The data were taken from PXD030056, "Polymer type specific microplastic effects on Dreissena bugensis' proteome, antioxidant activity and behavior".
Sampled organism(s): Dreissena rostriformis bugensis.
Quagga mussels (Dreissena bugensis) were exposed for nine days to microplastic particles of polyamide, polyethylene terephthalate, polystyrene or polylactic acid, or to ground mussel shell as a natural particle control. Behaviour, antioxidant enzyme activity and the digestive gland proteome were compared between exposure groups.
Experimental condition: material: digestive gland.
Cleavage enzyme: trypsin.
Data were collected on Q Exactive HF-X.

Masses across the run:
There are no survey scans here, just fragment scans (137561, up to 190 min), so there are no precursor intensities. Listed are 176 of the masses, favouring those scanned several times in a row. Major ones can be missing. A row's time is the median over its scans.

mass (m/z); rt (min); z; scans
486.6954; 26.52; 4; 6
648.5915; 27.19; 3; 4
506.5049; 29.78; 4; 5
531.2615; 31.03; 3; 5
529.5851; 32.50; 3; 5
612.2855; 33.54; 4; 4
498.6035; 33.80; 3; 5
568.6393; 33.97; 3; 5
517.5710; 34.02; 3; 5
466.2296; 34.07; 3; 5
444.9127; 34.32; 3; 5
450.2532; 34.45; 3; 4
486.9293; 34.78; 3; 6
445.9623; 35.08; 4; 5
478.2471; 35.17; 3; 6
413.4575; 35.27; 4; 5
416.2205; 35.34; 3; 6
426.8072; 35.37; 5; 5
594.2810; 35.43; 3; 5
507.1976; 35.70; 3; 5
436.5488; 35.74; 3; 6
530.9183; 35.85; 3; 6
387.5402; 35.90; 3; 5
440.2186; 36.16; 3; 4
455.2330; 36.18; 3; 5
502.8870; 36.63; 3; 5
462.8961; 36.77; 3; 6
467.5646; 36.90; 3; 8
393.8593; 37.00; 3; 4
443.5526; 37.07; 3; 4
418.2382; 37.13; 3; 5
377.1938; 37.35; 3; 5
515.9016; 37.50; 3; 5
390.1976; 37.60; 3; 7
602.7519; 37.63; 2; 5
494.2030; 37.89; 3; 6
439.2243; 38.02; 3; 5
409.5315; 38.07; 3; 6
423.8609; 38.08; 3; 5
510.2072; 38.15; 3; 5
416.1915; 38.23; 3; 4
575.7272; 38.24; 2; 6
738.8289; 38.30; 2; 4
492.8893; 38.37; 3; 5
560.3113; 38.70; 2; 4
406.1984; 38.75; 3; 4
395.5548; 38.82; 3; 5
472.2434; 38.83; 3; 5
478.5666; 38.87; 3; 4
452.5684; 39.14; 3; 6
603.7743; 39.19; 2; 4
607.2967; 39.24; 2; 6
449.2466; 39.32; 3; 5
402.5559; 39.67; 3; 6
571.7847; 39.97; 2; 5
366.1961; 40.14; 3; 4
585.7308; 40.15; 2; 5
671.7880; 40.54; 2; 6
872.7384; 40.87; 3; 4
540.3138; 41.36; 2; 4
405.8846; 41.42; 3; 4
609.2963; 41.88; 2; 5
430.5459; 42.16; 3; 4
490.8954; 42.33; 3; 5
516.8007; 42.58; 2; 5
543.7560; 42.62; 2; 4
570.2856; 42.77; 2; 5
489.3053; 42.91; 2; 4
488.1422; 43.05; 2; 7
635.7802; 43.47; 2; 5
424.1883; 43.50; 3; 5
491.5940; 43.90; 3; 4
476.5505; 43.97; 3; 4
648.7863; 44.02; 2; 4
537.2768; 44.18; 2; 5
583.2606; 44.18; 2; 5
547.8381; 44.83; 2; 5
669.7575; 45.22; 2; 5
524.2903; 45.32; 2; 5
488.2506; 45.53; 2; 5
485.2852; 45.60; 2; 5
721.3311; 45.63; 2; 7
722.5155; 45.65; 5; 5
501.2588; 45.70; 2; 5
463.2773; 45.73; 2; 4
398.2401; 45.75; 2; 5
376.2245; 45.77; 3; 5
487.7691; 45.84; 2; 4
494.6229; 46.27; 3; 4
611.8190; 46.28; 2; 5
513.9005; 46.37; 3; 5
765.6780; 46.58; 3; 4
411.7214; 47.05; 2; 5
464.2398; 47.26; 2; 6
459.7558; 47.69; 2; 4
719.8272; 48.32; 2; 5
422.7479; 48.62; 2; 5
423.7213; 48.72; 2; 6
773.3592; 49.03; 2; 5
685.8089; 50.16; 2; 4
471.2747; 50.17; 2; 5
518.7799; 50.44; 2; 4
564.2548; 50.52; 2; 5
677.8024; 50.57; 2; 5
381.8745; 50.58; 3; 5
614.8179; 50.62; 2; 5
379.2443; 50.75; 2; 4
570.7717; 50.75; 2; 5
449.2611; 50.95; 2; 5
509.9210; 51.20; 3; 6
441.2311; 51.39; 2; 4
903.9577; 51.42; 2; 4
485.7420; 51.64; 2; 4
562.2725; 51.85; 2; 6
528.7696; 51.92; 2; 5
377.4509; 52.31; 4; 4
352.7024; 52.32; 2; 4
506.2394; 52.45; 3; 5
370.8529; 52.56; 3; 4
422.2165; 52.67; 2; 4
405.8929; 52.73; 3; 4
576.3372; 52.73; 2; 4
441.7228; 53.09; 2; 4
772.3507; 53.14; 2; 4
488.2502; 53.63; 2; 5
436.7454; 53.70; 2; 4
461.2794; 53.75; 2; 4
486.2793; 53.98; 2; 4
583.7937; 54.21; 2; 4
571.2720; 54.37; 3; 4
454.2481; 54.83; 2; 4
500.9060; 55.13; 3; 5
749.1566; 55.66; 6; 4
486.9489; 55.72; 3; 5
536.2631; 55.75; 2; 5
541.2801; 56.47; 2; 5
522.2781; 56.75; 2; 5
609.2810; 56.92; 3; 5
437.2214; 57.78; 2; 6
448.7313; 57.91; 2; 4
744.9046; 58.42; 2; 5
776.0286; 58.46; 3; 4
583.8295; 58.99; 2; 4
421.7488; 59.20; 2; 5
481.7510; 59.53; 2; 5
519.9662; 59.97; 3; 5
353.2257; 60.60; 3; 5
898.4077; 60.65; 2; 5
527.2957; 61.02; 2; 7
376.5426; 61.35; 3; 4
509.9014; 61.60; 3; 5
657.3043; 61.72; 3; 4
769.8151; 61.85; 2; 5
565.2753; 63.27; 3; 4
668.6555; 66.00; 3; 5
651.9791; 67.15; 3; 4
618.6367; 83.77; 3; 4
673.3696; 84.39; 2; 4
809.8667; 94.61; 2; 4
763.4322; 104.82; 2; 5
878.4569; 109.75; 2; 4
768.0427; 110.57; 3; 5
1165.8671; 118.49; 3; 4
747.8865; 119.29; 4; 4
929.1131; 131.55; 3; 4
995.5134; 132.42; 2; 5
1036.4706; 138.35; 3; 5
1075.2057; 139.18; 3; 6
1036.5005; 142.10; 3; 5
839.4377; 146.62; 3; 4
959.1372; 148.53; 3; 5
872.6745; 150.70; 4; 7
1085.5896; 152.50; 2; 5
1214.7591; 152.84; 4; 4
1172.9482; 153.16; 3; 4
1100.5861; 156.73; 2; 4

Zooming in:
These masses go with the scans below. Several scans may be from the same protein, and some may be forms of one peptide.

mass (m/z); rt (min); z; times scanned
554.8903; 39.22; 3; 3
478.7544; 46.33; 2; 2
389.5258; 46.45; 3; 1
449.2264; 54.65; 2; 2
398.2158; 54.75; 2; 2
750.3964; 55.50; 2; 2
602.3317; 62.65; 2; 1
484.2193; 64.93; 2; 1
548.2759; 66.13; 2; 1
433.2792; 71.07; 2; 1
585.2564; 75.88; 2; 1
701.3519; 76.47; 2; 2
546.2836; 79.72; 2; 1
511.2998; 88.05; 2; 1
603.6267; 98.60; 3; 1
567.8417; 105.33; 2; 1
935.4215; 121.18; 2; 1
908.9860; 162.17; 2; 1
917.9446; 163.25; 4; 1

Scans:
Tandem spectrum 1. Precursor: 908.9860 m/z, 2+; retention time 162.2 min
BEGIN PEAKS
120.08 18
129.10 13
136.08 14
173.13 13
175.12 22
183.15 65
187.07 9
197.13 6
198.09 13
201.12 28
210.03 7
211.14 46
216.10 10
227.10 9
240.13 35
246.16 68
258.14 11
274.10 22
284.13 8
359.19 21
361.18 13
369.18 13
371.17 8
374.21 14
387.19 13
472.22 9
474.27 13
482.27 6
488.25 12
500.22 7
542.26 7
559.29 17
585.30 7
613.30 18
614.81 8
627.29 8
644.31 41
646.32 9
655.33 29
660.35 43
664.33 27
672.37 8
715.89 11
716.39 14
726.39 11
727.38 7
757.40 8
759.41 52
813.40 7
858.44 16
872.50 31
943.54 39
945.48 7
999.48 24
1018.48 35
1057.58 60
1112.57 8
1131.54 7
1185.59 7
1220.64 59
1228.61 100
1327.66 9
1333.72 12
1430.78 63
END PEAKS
Proposed sequence: VTGEPLYNAIVWLDAR [high, 99%]
From: Probable glycerol kinase (DPMN_031723, A0A9D4RIA3, Dreissena polymorpha)
Fragment annotation: 175.12 (y1+), 246.16 (y2+), 361.18 (y3+), 474.27 (y4+), 660.35 (y5+), 759.41 (y6+), 872.50 (y7+), 943.54 (y8+), 1057.58 (y9+), 1220.64 (y10+), 1333.72 (y11+), 1430.78 (y12+), 715.89 (y12++), 201.12 (b2+), 258.14 (b3+), 387.19 (b4+), 945.48 (b9+), 240.13 (b3-H2O+), 369.18 (b4-H2O+), 173.13 (a2+), 359.19 (a4+), 183.15 (int(PL-CO)), 187.07 (int(GE)), 211.14 (int(PL)), 227.10 (int(EP)), 284.13 (int(GEP)), 374.21 (int(PLY)), 488.25 (int(PLYN)), 559.29 (int(PLYNA)), 672.37 (int(PLYNAI)), 136.08 (imm Y), 716.39 (y12++ iso1)

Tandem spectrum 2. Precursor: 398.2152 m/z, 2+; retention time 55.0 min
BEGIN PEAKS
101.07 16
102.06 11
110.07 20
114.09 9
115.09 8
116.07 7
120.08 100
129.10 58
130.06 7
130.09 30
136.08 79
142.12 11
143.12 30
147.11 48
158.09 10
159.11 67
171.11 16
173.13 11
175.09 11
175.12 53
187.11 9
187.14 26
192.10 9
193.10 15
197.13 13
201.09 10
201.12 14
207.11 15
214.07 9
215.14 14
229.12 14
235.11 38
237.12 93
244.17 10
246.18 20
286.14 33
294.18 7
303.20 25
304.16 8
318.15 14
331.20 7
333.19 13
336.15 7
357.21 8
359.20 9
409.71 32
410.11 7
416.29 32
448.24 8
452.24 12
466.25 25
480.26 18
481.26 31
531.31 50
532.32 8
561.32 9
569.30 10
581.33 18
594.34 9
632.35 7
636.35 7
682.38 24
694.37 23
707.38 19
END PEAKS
Proposed sequence: TYDLGVK [high, 99%]
From: Dehydrogenase/reductase SDR family member 1 (DPMN_094752, A0A9D4L6A9, Dreissena polymorpha)
Fragment annotation: 147.11 (y1+), 246.18 (y2+), 303.20 (y3+), 416.29 (y4+), 531.31 (y5+), 694.37 (y6+), 129.10 (y1-H2O+), 130.09 (y1-NH3+), 237.12 (a2+), 286.14 (int(DLG)), 136.08 (imm Y)

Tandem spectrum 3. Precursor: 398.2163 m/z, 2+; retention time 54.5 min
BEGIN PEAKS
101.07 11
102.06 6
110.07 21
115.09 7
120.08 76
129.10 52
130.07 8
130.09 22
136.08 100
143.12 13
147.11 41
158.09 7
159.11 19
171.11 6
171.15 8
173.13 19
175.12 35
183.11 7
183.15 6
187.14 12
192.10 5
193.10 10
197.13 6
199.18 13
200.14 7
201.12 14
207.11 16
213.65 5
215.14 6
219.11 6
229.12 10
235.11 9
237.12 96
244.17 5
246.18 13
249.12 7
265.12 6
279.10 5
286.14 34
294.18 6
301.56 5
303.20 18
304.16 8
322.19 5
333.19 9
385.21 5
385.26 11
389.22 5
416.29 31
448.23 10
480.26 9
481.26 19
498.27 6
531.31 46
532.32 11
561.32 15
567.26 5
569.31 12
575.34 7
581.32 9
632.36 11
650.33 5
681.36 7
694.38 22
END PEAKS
Same precursor as scan 2 and at about the same time. Recurring here: that scan's y1+, y2+, y3+, y4+, y5+ and y6+.
Proposed sequence: TYDLGVK [high, 99%]
From: Dehydrogenase/reductase SDR family member 1 (DPMN_094752, A0A9D4L6A9, Dreissena polymorpha)
Fragment annotation: 147.11 (y1+), 246.18 (y2+), 303.20 (y3+), 416.29 (y4+), 531.31 (y5+), 694.38 (y6+), 265.12 (b2+), 129.10 (y1-H2O+), 130.09 (y1-NH3+), 237.12 (a2+), 286.14 (int(DLG)), 385.21 (int(DLGV)), 136.08 (imm Y)

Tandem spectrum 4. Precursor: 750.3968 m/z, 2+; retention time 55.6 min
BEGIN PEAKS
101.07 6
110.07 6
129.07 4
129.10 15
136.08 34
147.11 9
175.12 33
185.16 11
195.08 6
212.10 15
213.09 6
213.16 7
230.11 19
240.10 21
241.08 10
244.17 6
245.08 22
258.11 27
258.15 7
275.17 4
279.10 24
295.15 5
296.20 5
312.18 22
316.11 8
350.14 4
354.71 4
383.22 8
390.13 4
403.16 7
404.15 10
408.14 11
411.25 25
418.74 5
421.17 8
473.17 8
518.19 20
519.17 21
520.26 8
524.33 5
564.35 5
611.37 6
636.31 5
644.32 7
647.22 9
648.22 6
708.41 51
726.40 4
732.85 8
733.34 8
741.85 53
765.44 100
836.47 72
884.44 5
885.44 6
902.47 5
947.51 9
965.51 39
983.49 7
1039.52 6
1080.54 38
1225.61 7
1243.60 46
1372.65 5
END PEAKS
Proposed sequence: LVTFHQQEIEQK [fairly high, 90%]
From: Probable glycerol kinase (DPMN_031723, A0A9D4RIA3, Dreissena polymorpha)
Fragment annotation: 147.11 (y1+), 275.17 (y2+), 902.47 (y7+), 1039.52 (y8+), 520.26 (y8++), 644.32 (y10++), 213.16 (b2+), 726.40 (b6+), 983.49 (b8+), 1225.61 (b10+), 129.10 (y1-H2O+), 258.15 (y2-NH3+), 884.44 (y7-H2O+), 885.44 (y7-NH3+), 296.20 (b3-H2O+), 185.16 (a2+), 101.07 (imm Q), 110.07 (imm H)
Probable second peptide in the scan: QEYDEAGPSIVHR (2+), giving 175.12 (y1+), 258.11 (b2+), 312.18 (y2+), 411.25 (y3+), 421.17 (b3+), 524.33 (y4+), 611.37 (y5+), 708.41 (y6+), 765.44 (y7+), 836.47 (y8+), 965.51 (y9+), 1080.54 (y10+), 1243.60 (y11+), 1372.65 (y12+)

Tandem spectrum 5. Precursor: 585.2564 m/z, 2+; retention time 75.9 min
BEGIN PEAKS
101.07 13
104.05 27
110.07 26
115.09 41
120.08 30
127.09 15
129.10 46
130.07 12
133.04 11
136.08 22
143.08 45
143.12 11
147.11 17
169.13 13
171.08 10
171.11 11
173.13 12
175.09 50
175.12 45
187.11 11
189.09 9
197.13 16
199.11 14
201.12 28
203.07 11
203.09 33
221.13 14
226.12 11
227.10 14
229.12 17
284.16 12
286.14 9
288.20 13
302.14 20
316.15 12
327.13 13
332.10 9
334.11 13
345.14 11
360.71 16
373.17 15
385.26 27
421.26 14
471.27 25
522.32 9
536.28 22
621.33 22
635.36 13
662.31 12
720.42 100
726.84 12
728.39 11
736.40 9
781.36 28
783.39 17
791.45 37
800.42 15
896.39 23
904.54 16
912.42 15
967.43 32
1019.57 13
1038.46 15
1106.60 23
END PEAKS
Proposed sequence: MAADC(+57.02)GFELR [high, 99%]
From: Dehydrogenase/reductase SDR family member 1 (DPMN_094752, A0A9D4L6A9, Dreissena polymorpha)
Fragment annotation: 175.12 (y1+), 288.20 (y2+), 621.33 (y5+), 781.36 (y6+), 896.39 (y7+), 967.43 (y8+), 1038.46 (y9+), 203.09 (b2+), 175.09 (a2+), 104.05 (imm M), 120.08 (imm F), 133.04 (imm C(cam))
Probable second peptide in the scan: AASDVAMSDLAPTHPIR (3+), giving 143.08 (b2+), 345.14 (b4+), 385.26 (y3+), 720.42 (y6+), 791.45 (y7+), 1106.60 (y10+)

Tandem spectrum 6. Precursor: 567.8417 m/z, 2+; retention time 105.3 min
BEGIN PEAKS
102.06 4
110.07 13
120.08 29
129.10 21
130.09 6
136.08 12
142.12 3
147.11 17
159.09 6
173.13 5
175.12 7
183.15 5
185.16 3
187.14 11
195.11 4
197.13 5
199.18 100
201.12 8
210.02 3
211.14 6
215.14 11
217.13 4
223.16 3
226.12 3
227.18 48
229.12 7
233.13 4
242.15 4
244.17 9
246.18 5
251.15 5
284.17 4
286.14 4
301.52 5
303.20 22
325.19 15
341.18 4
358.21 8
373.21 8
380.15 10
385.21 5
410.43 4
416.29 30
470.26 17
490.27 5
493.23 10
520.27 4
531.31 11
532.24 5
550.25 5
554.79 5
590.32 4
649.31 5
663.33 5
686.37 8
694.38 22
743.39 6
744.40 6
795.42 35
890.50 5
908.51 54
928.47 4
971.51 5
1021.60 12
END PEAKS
Compared with scan 3, this peptide measures about 339.25 Da heavier. Recurring here: that scan's y1+, y2+, y3+, y4+, y5+ and y6+.
Proposed sequence: ILLTYDLGVK [high, 99%]
From: Dehydrogenase/reductase SDR family member 1 (DPMN_094752, A0A9D4L6A9, Dreissena polymorpha)
Fragment annotation: 147.11 (y1+), 246.18 (y2+), 303.20 (y3+), 416.29 (y4+), 531.31 (y5+), 694.38 (y6+), 795.42 (y7+), 908.51 (y8+), 1021.60 (y9+), 227.18 (b2+), 129.10 (y1-H2O+), 130.09 (y1-NH3+), 890.50 (y8-H2O+), 199.18 (a2+), 187.14 (int(LT-CO)), 197.13 (int(LT-H2O)), 201.12 (int(DL-CO)), 215.14 (int(LT)), 229.12 (int(DL)), 286.14 (int(DLG)), 380.15 (int(TYD)), 385.21 (int(DLGV)), 493.23 (int(LTYD)), 136.08 (imm Y)

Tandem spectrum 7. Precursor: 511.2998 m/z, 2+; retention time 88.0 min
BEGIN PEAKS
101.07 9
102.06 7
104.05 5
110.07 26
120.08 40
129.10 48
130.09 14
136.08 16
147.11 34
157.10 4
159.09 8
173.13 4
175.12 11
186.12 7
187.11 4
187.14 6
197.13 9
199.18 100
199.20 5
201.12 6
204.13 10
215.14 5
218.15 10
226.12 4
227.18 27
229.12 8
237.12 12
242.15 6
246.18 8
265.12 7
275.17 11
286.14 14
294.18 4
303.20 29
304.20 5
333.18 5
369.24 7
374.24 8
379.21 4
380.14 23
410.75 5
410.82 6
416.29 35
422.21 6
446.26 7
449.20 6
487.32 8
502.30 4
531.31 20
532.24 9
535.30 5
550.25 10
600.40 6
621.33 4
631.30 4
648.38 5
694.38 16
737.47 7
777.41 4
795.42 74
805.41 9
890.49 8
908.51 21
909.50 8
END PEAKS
Compared with scan 6, this peptide measures about 113.08 Da lighter. Recurring here: scan 6's y1+, y2+, y3+, y4+, y5+, y6+, y7+ and y8+.
Proposed sequence: LLTYDLGVK [high, 99%]
From: Dehydrogenase/reductase SDR family member 1 (DPMN_094752, A0A9D4L6A9, Dreissena polymorpha)
Fragment annotation: 147.11 (y1+), 246.18 (y2+), 303.20 (y3+), 416.29 (y4+), 531.31 (y5+), 694.38 (y6+), 795.42 (y7+), 908.51 (y8+), 227.18 (b2+), 129.10 (y1-H2O+), 130.09 (y1-NH3+), 777.41 (y7-H2O+), 890.49 (y8-H2O+), 199.18 (a2+), 502.30 (prec-H2O++), 157.10 (int(GV)), 187.14 (int(LT-CO)), 197.13 (int(LT-H2O)), 201.12 (int(DL-CO)), 215.14 (int(LT)), 229.12 (int(DL)), 237.12 (int(TY-CO)), 265.12 (int(TY)), 286.14 (int(DLG)), 380.14 (int(TYD)), 449.20 (int(YDLG)), 136.08 (imm Y)

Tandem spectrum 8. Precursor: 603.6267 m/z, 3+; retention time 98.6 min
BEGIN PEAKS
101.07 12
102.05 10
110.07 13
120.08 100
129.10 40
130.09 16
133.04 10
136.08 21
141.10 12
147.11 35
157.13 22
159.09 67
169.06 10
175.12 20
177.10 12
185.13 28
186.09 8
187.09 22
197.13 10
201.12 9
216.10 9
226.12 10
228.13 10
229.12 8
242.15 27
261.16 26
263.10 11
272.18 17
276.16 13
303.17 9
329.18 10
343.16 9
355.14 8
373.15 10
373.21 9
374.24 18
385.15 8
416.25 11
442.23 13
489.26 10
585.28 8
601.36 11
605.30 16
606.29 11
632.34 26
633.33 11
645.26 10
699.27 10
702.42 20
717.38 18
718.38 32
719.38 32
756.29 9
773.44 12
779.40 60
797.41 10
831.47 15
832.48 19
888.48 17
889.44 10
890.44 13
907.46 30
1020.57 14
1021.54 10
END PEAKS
Proposed sequence: QLC(+57.02)ENAGFDATNILNK as its M+1 isotope [high, 99%]
From: TCP-1-eta (DPMN_098691, A0A9D4R5Q7, Dreissena polymorpha)
Fragment annotation: 147.11 (y1+), 261.16 (y2+), 374.24 (y3+), 601.36 (y5+), 702.42 (y6+), 773.44 (y7+), 888.48 (y8+), 242.15 (b2+), 645.26 (b5+), 129.10 (y1-H2O+), 130.09 (y1-NH3+), 385.15 (b3-NH3+), 699.27 (b6-NH3+), 756.29 (b7-NH3+), 101.07 (a1+), 329.18 (int(TNI)), 102.05 (imm E), 120.08 (imm F), 133.04 (imm C(cam))

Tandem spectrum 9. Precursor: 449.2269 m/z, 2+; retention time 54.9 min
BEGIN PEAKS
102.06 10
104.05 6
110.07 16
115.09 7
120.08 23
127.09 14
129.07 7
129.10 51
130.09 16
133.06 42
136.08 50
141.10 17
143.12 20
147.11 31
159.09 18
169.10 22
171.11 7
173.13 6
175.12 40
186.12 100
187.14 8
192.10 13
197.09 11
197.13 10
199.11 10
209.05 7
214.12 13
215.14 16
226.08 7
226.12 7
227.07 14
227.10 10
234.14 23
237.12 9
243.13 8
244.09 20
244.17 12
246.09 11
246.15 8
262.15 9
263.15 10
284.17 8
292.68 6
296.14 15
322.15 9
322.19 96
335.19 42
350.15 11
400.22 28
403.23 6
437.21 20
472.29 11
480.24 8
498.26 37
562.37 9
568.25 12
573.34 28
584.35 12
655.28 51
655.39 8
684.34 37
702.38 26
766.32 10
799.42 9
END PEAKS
Proposed sequence: NVWYTSK [high, 99%]
From: alpha-L-fucosidase (DPMN_005267, A0A9D4RWN6, Dreissena polymorpha)
Fragment annotation: 147.11 (y1+), 234.14 (y2+), 335.19 (y3+), 498.26 (y4+), 684.34 (y5+), 214.12 (b2+), 129.10 (y1-H2O+), 130.09 (y1-NH3+), 480.24 (y4-H2O+), 197.09 (b2-NH3+), 186.12 (a2+), 136.08 (imm Y), 159.09 (imm W)

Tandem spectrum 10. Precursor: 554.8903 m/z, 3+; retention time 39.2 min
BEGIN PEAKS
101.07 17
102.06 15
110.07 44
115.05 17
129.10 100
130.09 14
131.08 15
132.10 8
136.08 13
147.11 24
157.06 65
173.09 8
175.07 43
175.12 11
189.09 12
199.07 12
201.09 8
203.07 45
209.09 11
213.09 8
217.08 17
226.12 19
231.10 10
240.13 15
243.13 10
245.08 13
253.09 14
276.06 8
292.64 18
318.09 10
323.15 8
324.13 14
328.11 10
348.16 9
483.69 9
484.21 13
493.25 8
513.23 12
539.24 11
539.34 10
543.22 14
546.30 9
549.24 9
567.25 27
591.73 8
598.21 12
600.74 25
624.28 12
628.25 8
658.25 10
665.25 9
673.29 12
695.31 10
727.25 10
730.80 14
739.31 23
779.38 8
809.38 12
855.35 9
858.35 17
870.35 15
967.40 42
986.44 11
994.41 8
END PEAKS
Proposed sequence: DEEGHQPMDMC(+57.02)SVK [high, 99%]
From: Dehydrogenase/reductase SDR family member 1 (DPMN_094752, A0A9D4L6A9, Dreissena polymorpha)
Fragment annotation: 147.11 (y1+), 624.28 (y5+), 739.31 (y6+), 870.35 (y7+), 967.40 (y8+), 484.21 (y8++), 245.08 (b2+), 129.10 (y1-H2O+), 130.09 (y1-NH3+), 217.08 (a2+), 323.15 (int(GHQ)), 324.13 (int(EGH)), 101.07 (imm Q), 102.06 (imm E), 110.07 (imm H)

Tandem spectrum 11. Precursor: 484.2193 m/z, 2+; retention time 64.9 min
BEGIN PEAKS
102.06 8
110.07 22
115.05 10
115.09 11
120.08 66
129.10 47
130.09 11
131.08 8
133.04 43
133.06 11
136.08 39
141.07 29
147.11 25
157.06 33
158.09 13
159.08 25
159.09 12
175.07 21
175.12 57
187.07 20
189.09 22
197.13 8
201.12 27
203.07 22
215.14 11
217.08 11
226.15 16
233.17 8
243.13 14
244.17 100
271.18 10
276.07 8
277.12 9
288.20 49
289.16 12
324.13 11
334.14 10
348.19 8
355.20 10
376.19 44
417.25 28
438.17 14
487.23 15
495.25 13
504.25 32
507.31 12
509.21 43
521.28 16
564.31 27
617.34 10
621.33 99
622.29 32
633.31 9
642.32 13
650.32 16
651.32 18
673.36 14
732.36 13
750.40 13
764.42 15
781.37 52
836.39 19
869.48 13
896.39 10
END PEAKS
Relative to scan 5, the neutral mass is about 202.07 Da lighter. The peaks in common include scan 5's y1+, y2+, y5+, y6+ and y7+.
Proposed sequence: ADC(+57.02)GFELR [high, 99%]
From: Dehydrogenase/reductase SDR family member 1 (DPMN_094752, A0A9D4L6A9, Dreissena polymorpha)
Fragment annotation: 175.12 (y1+), 288.20 (y2+), 417.25 (y3+), 564.31 (y4+), 621.33 (y5+), 781.37 (y6+), 896.39 (y7+), 187.07 (b2+), 158.09 (y1-NH3+), 271.18 (y2-NH3+), 159.08 (a2+), 334.14 (int(GFE)), 102.06 (imm E), 120.08 (imm F), 133.04 (imm C(cam))

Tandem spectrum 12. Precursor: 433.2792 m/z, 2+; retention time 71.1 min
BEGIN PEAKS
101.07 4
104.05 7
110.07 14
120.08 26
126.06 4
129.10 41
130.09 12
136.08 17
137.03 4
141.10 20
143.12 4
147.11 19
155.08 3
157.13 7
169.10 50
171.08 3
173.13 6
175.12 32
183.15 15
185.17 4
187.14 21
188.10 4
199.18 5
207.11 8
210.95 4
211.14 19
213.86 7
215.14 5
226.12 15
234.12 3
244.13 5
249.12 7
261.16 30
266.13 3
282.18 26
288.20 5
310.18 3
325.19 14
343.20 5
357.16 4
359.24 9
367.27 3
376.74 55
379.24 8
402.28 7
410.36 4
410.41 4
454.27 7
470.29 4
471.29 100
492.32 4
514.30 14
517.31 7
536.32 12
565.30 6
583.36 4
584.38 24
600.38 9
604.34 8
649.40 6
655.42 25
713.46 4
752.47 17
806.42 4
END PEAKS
Proposed sequence: IPAIPINK [high, 99%]
From: alpha-L-fucosidase (DPMN_005267, A0A9D4RWN6, Dreissena polymorpha)
Fragment annotation: 147.11 (y1+), 261.16 (y2+), 471.29 (y4+), 584.38 (y5+), 655.42 (y6+), 752.47 (y7+), 376.74 (y7++), 211.14 (b2+), 282.18 (b3+), 492.32 (b5+), 129.10 (y1-H2O+), 130.09 (y1-NH3+), 244.13 (y2-NH3+), 454.27 (y4-NH3+), 183.15 (a2+), 141.10 (int(PA-CO)), 169.10 (int(PA)), 325.19 (int(PIN)), 379.24 (int(PAIP))

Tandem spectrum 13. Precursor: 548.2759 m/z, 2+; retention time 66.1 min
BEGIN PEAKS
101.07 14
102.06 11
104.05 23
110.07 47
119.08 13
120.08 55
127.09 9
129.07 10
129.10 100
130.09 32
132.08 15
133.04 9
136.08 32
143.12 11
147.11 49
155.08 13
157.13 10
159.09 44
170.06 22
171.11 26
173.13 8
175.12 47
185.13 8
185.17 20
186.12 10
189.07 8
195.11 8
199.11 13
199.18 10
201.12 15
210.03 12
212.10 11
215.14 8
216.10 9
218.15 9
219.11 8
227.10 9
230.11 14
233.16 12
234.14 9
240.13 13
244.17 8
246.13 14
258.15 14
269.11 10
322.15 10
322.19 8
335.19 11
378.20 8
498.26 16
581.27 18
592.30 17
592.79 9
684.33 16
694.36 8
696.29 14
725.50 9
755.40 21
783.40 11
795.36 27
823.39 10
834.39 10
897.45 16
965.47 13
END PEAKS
Compared with scan 9, the neutral mass is about 198.10 Da heavier. Recurring here: scan 9's y1+, y2+, y3+, y4+ and y5+.
Proposed sequence: TPNVWYTSK [high, 99%]
From: alpha-L-fucosidase (DPMN_005267, A0A9D4RWN6, Dreissena polymorpha)
Fragment annotation: 147.11 (y1+), 234.14 (y2+), 335.19 (y3+), 498.26 (y4+), 684.33 (y5+), 783.40 (y6+), 897.45 (y7+), 199.11 (b2+), 129.10 (y1-H2O+), 130.09 (y1-NH3+), 581.27 (b5-NH3+), 171.11 (a2+), 136.08 (imm Y), 159.09 (imm W)

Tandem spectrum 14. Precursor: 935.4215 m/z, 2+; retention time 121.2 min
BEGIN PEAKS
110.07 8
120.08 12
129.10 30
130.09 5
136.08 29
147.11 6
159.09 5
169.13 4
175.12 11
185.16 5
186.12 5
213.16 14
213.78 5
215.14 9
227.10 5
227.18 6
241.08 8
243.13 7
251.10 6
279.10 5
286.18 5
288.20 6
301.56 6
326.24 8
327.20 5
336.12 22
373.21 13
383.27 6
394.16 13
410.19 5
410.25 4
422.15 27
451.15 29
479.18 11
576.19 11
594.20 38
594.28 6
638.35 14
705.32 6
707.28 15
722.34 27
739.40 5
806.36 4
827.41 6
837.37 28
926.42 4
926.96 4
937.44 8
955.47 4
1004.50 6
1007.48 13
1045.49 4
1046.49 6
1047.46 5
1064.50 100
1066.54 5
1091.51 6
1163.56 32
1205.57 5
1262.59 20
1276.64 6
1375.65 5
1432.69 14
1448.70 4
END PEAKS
Proposed sequence: (+42.01)-TDYGDLVGAVDQGTSSSR [high, 99%]
From: Probable glycerol kinase (DPMN_031723, A0A9D4RIA3, Dreissena polymorpha)
Fragment annotation: 175.12 (y1+), 594.28 (y6+), 722.34 (y7+), 837.37 (y8+), 1007.48 (y10+), 1064.50 (y11+), 1163.56 (y12+), 1276.64 (y13+), 1448.70 (y15+), 422.15 (b3+), 479.18 (b4+), 594.20 (b5+), 707.28 (b6+), 806.36 (b7+), 705.32 (y7-NH3+), 1046.49 (y11-H2O+), 1047.46 (y11-NH3+), 241.08 (b2-H2O+), 576.19 (b5-H2O+), 394.16 (a3+), 926.42 (prec-H2O++), 251.10 (int(DY-CO)), 279.10 (int(DY)), 327.20 (int(VGAV)), 336.12 (int(DYG)), 451.15 (int(DYGD)), 136.08 (imm Y)
Probable second peptide in the scan: VLIIGIGNSGGDVATELSR (2+), giving 213.16 (b2+), 326.24 (b3+), 1004.50 (y10+), 1205.57 (y12+), 1262.59 (y13+), 1432.69 (y15+)

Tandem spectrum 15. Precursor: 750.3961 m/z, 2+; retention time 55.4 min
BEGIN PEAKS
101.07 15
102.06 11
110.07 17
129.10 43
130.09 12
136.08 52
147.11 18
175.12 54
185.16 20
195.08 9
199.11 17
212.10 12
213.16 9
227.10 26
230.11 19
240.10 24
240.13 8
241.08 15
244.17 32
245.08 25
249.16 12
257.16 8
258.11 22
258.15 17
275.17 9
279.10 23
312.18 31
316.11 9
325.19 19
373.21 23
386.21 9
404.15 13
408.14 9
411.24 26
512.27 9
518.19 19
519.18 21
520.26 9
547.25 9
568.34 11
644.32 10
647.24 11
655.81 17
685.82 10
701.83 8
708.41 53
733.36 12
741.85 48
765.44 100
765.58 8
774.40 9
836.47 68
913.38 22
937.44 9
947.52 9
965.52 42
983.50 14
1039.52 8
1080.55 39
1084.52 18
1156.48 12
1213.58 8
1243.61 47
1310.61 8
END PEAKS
Same precursor as scan 4 and at about the same time. Recurring here: scan 4's b2+, b8+, y1+, y2+, y8+, y8++ and y10++.
Proposed sequence: LVTFHQQEIEQK [fairly high, 90%]
From: Probable glycerol kinase (DPMN_031723, A0A9D4RIA3, Dreissena polymorpha)
Fragment annotation: 147.11 (y1+), 275.17 (y2+), 774.40 (y6+), 1039.52 (y8+), 520.26 (y8++), 644.32 (y10++), 213.16 (b2+), 983.50 (b8+), 129.10 (y1-H2O+), 130.09 (y1-NH3+), 257.16 (y2-H2O+), 258.15 (y2-NH3+), 185.16 (a2+), 101.07 (imm Q), 102.06 (imm E), 110.07 (imm H)
Probable second peptide in the scan: QEYDEAGPSIVHR (2+), giving 175.12 (y1+), 258.11 (b2+), 312.18 (y2+), 411.24 (y3+), 708.41 (y6+), 765.44 (y7+), 836.47 (y8+), 965.52 (y9+), 1080.55 (y10+), 1243.61 (y11+)

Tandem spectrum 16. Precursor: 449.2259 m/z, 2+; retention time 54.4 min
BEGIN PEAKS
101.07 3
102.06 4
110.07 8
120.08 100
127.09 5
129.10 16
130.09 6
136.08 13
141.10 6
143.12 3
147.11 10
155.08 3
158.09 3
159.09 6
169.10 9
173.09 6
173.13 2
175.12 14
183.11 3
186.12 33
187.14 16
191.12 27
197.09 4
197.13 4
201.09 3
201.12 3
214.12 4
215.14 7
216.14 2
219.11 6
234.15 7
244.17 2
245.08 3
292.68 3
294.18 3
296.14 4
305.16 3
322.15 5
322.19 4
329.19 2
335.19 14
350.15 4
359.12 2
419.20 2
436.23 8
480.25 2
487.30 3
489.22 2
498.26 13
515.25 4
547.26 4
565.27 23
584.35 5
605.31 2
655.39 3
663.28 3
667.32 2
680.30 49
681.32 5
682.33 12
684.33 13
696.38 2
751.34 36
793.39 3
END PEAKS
Same precursor as scan 9. Shared peaks include scan 9's b2+, y1+, y2+, y3+, y4+ and y5+.
Proposed sequence: NVWYTSK [high, 99%]
From: alpha-L-fucosidase (DPMN_005267, A0A9D4RWN6, Dreissena polymorpha)
Fragment annotation: 147.11 (y1+), 234.15 (y2+), 335.19 (y3+), 498.26 (y4+), 684.33 (y5+), 214.12 (b2+), 751.34 (b6+), 129.10 (y1-H2O+), 130.09 (y1-NH3+), 216.14 (y2-H2O+), 480.25 (y4-H2O+), 197.09 (b2-NH3+), 186.12 (a2+), 136.08 (imm Y), 159.09 (imm W)

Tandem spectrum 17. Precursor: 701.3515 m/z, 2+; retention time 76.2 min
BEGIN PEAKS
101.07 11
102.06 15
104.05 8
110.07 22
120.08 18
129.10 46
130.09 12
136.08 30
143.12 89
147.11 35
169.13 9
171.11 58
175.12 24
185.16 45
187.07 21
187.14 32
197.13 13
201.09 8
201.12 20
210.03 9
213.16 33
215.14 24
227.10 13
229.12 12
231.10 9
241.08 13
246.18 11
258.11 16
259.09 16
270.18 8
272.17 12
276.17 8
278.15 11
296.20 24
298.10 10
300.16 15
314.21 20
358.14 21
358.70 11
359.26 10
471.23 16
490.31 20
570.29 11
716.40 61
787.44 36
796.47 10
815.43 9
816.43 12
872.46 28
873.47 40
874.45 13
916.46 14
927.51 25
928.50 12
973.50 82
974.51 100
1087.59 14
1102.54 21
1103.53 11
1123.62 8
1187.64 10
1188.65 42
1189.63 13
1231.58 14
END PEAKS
Proposed sequence: AVEEGEAPEMLVK [high, 99%]
From: Interferon-related developmental regulator 1 (DPMN_120427, A0A9D4JQ51, Dreissena polymorpha)
Fragment annotation: 147.11 (y1+), 246.18 (y2+), 359.26 (y3+), 490.31 (y4+), 716.40 (y6+), 358.70 (y6++), 787.44 (y7+), 973.50 (y9+), 1102.54 (y10+), 1231.58 (y11+), 171.11 (b2+), 300.16 (b3+), 129.10 (y1-H2O+), 130.09 (y1-NH3+), 143.12 (a2+), 258.11 (int(GEA)), 358.14 (int(PEM)), 471.23 (int(PEML)), 570.29 (int(PEMLV)), 102.06 (imm E), 104.05 (imm M), 974.51 (y9+ iso1)

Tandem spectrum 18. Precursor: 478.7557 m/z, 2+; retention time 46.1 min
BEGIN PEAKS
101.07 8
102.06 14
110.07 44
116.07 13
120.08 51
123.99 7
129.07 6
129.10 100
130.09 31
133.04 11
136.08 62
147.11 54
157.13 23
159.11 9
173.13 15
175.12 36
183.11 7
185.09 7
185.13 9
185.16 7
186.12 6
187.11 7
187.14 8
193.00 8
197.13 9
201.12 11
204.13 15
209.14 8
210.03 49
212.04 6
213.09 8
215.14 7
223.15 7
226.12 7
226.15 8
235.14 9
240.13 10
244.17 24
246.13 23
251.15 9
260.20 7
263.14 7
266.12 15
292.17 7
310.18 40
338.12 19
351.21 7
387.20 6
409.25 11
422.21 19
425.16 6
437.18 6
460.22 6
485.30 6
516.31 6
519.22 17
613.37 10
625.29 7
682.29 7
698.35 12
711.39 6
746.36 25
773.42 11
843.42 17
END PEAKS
Proposed sequence: IPDQNELK [low, 60%]; alternatively other [low, 40%]
From: Endonuclease/exonuclease/phosphatase domain-containing protein (DPMN_063230, A0A9D4HK15, Dreissena polymorpha), if the peptide is right
Fragment annotation: 147.11 (y1+), 260.20 (y2+), 746.36 (y6+), 843.42 (y7+), 422.21 (y7++), 129.10 (y1-H2O+), 130.09 (y1-NH3+), 101.07 (imm Q), 102.06 (imm E)

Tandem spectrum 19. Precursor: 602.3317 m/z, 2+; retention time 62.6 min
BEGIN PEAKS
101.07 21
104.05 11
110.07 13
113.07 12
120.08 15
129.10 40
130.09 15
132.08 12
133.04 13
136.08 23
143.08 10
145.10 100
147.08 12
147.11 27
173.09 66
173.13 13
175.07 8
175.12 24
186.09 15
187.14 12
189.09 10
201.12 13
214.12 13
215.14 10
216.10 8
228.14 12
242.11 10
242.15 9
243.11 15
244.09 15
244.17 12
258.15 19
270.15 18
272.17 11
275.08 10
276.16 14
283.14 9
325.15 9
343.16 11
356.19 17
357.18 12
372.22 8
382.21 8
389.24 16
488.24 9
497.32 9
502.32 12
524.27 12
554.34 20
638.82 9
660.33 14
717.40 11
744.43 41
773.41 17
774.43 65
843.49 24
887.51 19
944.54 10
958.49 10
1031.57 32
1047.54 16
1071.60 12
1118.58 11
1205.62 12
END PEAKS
Proposed sequence: TASTVNQLIEK [high, 99%]
From: Probable glycerol kinase (DPMN_031723, A0A9D4RIA3, Dreissena polymorpha)
Fragment annotation: 147.11 (y1+), 276.16 (y2+), 389.24 (y3+), 502.32 (y4+), 744.43 (y6+), 843.49 (y7+), 944.54 (y8+), 1031.57 (y9+), 173.09 (b2+), 129.10 (y1-H2O+), 130.09 (y1-NH3+), 258.15 (y2-H2O+), 242.11 (b3-H2O+), 343.16 (b4-H2O+), 145.10 (a2+), 356.19 (int(NQL)), 101.07 (imm Q)
Probable second peptide in the scan: SSLNEASAC(+57.02)IGYGPKPR (3+), giving 175.07 (b2+), 175.12 (y1+), 272.17 (y2+), 497.32 (y4+), 554.34 (y5+), 717.40 (y6+), 774.43 (y7+), 887.51 (y8+), 1047.54 (y9+), 1118.58 (y10+)

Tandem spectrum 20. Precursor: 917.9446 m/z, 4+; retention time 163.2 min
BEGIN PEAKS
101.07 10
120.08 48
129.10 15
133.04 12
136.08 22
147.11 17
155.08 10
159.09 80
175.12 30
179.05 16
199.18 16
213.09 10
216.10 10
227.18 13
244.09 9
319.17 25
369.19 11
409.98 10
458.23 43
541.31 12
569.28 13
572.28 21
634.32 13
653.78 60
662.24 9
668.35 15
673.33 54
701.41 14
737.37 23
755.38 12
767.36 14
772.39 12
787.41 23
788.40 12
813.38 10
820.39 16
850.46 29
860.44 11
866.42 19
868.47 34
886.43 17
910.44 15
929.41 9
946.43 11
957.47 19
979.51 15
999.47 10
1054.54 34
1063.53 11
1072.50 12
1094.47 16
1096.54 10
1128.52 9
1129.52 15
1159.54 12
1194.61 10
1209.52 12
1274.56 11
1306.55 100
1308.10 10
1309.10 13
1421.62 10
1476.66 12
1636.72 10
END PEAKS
Proposed sequence: unassigned

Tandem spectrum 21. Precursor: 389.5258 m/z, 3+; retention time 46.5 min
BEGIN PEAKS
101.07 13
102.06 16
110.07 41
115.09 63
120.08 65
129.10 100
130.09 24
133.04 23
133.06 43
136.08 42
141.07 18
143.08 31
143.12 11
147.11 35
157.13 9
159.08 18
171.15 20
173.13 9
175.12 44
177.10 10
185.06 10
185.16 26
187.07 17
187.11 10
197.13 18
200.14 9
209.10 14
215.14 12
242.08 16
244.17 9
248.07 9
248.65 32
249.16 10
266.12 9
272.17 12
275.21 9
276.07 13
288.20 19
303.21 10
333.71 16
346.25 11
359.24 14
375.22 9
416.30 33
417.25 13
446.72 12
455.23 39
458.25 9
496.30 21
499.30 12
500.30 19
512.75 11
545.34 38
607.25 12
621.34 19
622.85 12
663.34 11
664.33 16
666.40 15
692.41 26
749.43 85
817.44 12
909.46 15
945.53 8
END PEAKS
Proposed sequence: AADC(+57.02)GFELRK [high, 99%]
From: Dehydrogenase/reductase SDR family member 1 (DPMN_094752, A0A9D4L6A9, Dreissena polymorpha)
Fragment annotation: 147.11 (y1+), 303.21 (y2+), 416.30 (y3+), 545.34 (y4+), 692.41 (y5+), 749.43 (y6+), 375.22 (y6++), 909.46 (y7+), 455.23 (y7++), 512.75 (y8++), 143.08 (b2+), 129.10 (y1-H2O+), 130.09 (y1-NH3+), 200.14 (y3-NH3++), 446.72 (y7-NH3++), 115.09 (a2+), 102.06 (imm E), 120.08 (imm F), 133.04 (imm C(cam))

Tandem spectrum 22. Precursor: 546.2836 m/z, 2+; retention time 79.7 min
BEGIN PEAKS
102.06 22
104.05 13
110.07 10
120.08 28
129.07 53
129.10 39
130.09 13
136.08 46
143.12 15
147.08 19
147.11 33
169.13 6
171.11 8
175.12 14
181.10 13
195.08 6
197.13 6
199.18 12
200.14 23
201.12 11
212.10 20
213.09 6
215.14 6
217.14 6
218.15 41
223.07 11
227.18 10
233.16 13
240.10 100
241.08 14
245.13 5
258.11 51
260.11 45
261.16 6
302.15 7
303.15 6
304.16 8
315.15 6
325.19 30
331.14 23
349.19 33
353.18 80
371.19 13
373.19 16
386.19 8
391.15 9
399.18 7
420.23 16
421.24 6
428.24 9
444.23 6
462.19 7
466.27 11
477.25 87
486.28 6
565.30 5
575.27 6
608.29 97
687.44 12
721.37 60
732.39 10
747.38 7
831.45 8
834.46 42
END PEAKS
Proposed sequence: EQLLMGAMAK [high, 99%]
From: TCP-1-eta (DPMN_098691, A0A9D4R5Q7, Dreissena polymorpha)
Fragment annotation: 147.11 (y1+), 218.15 (y2+), 349.19 (y3+), 420.23 (y4+), 477.25 (y5+), 608.29 (y6+), 721.37 (y7+), 834.46 (y8+), 258.11 (b2+), 371.19 (b3+), 129.10 (y1-H2O+), 130.09 (y1-NH3+), 200.14 (y2-H2O+), 201.12 (y2-NH3+), 240.10 (b2-H2O+), 241.08 (b2-NH3+), 353.18 (b3-H2O+), 466.27 (b4-H2O+), 102.06 (a1+), 129.07 (int(GA)), 199.18 (int(LL-CO)), 217.14 (int(LM-CO)), 227.18 (int(LL)), 245.13 (int(LM)), 260.11 (int(MGA)), 302.15 (int(LMG)), 331.14 (int(GAMA)), 373.19 (int(LMGA)), 391.15 (int(MGAM)), 486.28 (int(QLLM)), 104.05 (imm M)

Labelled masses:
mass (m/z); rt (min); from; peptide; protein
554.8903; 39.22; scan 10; DEEGHQPMDMC(+57.02)SVK; Dehydrogenase/reductase SDR family member 1 (A0A9D4L6A9)
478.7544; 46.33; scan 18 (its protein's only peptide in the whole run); IPDQNELK (uncertain); Endonuclease/exonuclease/phosphatase domain-containing protein (A0A9D4HK15), if the peptide is right (rests on one peptide)
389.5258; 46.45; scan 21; AADC(+57.02)GFELRK; Dehydrogenase/reductase SDR family member 1 (A0A9D4L6A9)
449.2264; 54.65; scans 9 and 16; NVWYTSK; alpha-L-fucosidase (A0A9D4RWN6)
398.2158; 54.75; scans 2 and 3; TYDLGVK; Dehydrogenase/reductase SDR family member 1 (A0A9D4L6A9)
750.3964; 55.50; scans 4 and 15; LVTFHQQEIEQK; Probable glycerol kinase (A0A9D4RIA3)
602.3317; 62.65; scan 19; TASTVNQLIEK; Probable glycerol kinase (A0A9D4RIA3)
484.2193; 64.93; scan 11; ADC(+57.02)GFELR; Dehydrogenase/reductase SDR family member 1 (A0A9D4L6A9)
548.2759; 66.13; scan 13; TPNVWYTSK; alpha-L-fucosidase (A0A9D4RWN6)
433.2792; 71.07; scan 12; IPAIPINK; alpha-L-fucosidase (A0A9D4RWN6)
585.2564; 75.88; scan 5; MAADC(+57.02)GFELR; Dehydrogenase/reductase SDR family member 1 (A0A9D4L6A9)
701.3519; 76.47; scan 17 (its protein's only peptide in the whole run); AVEEGEAPEMLVK; Interferon-related developmental regulator 1 (A0A9D4JQ51) (rests on one peptide)
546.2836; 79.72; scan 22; EQLLMGAMAK; TCP-1-eta (A0A9D4R5Q7)
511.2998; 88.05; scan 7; LLTYDLGVK; Dehydrogenase/reductase SDR family member 1 (A0A9D4L6A9)
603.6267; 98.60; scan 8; QLC(+57.02)ENAGFDATNILNK as its M+1 isotope; TCP-1-eta (A0A9D4R5Q7)
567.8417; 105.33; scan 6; ILLTYDLGVK; Dehydrogenase/reductase SDR family member 1 (A0A9D4L6A9)
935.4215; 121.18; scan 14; (+42.01)-TDYGDLVGAVDQGTSSSR; Probable glycerol kinase (A0A9D4RIA3)
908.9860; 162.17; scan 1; VTGEPLYNAIVWLDAR; Probable glycerol kinase (A0A9D4RIA3)
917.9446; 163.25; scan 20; unlabelled; -

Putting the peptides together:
- Scans 1, 4, 14, 15 and 19: 4 peptides of Probable glycerol kinase (DPMN_031723, A0A9D4RIA3, Dreissena polymorpha). These scans cover residues 2-19, 30-41 and 98-124 of its 453 residues.
- Scans 2, 3, 5, 6, 7, 10, 11 and 21: 7 peptides of Dehydrogenase/reductase SDR family member 1 (DPMN_094752, A0A9D4L6A9, Dreissena polymorpha). These scans cover residues 181-191, 265-274 and 279-292 of its 326 residues.
- Scans 8 and 22: 2 peptides of TCP-1-eta (DPMN_098691, A0A9D4R5Q7, Dreissena polymorpha). These scans cover residues 18-27 and 35-50 of its 64 residues.
- Scans 9, 12, 13 and 16: 3 peptides of alpha-L-fucosidase (DPMN_005267, A0A9D4RWN6, Dreissena polymorpha). These scans cover residues 49-57 and 113-120 of its 135 residues.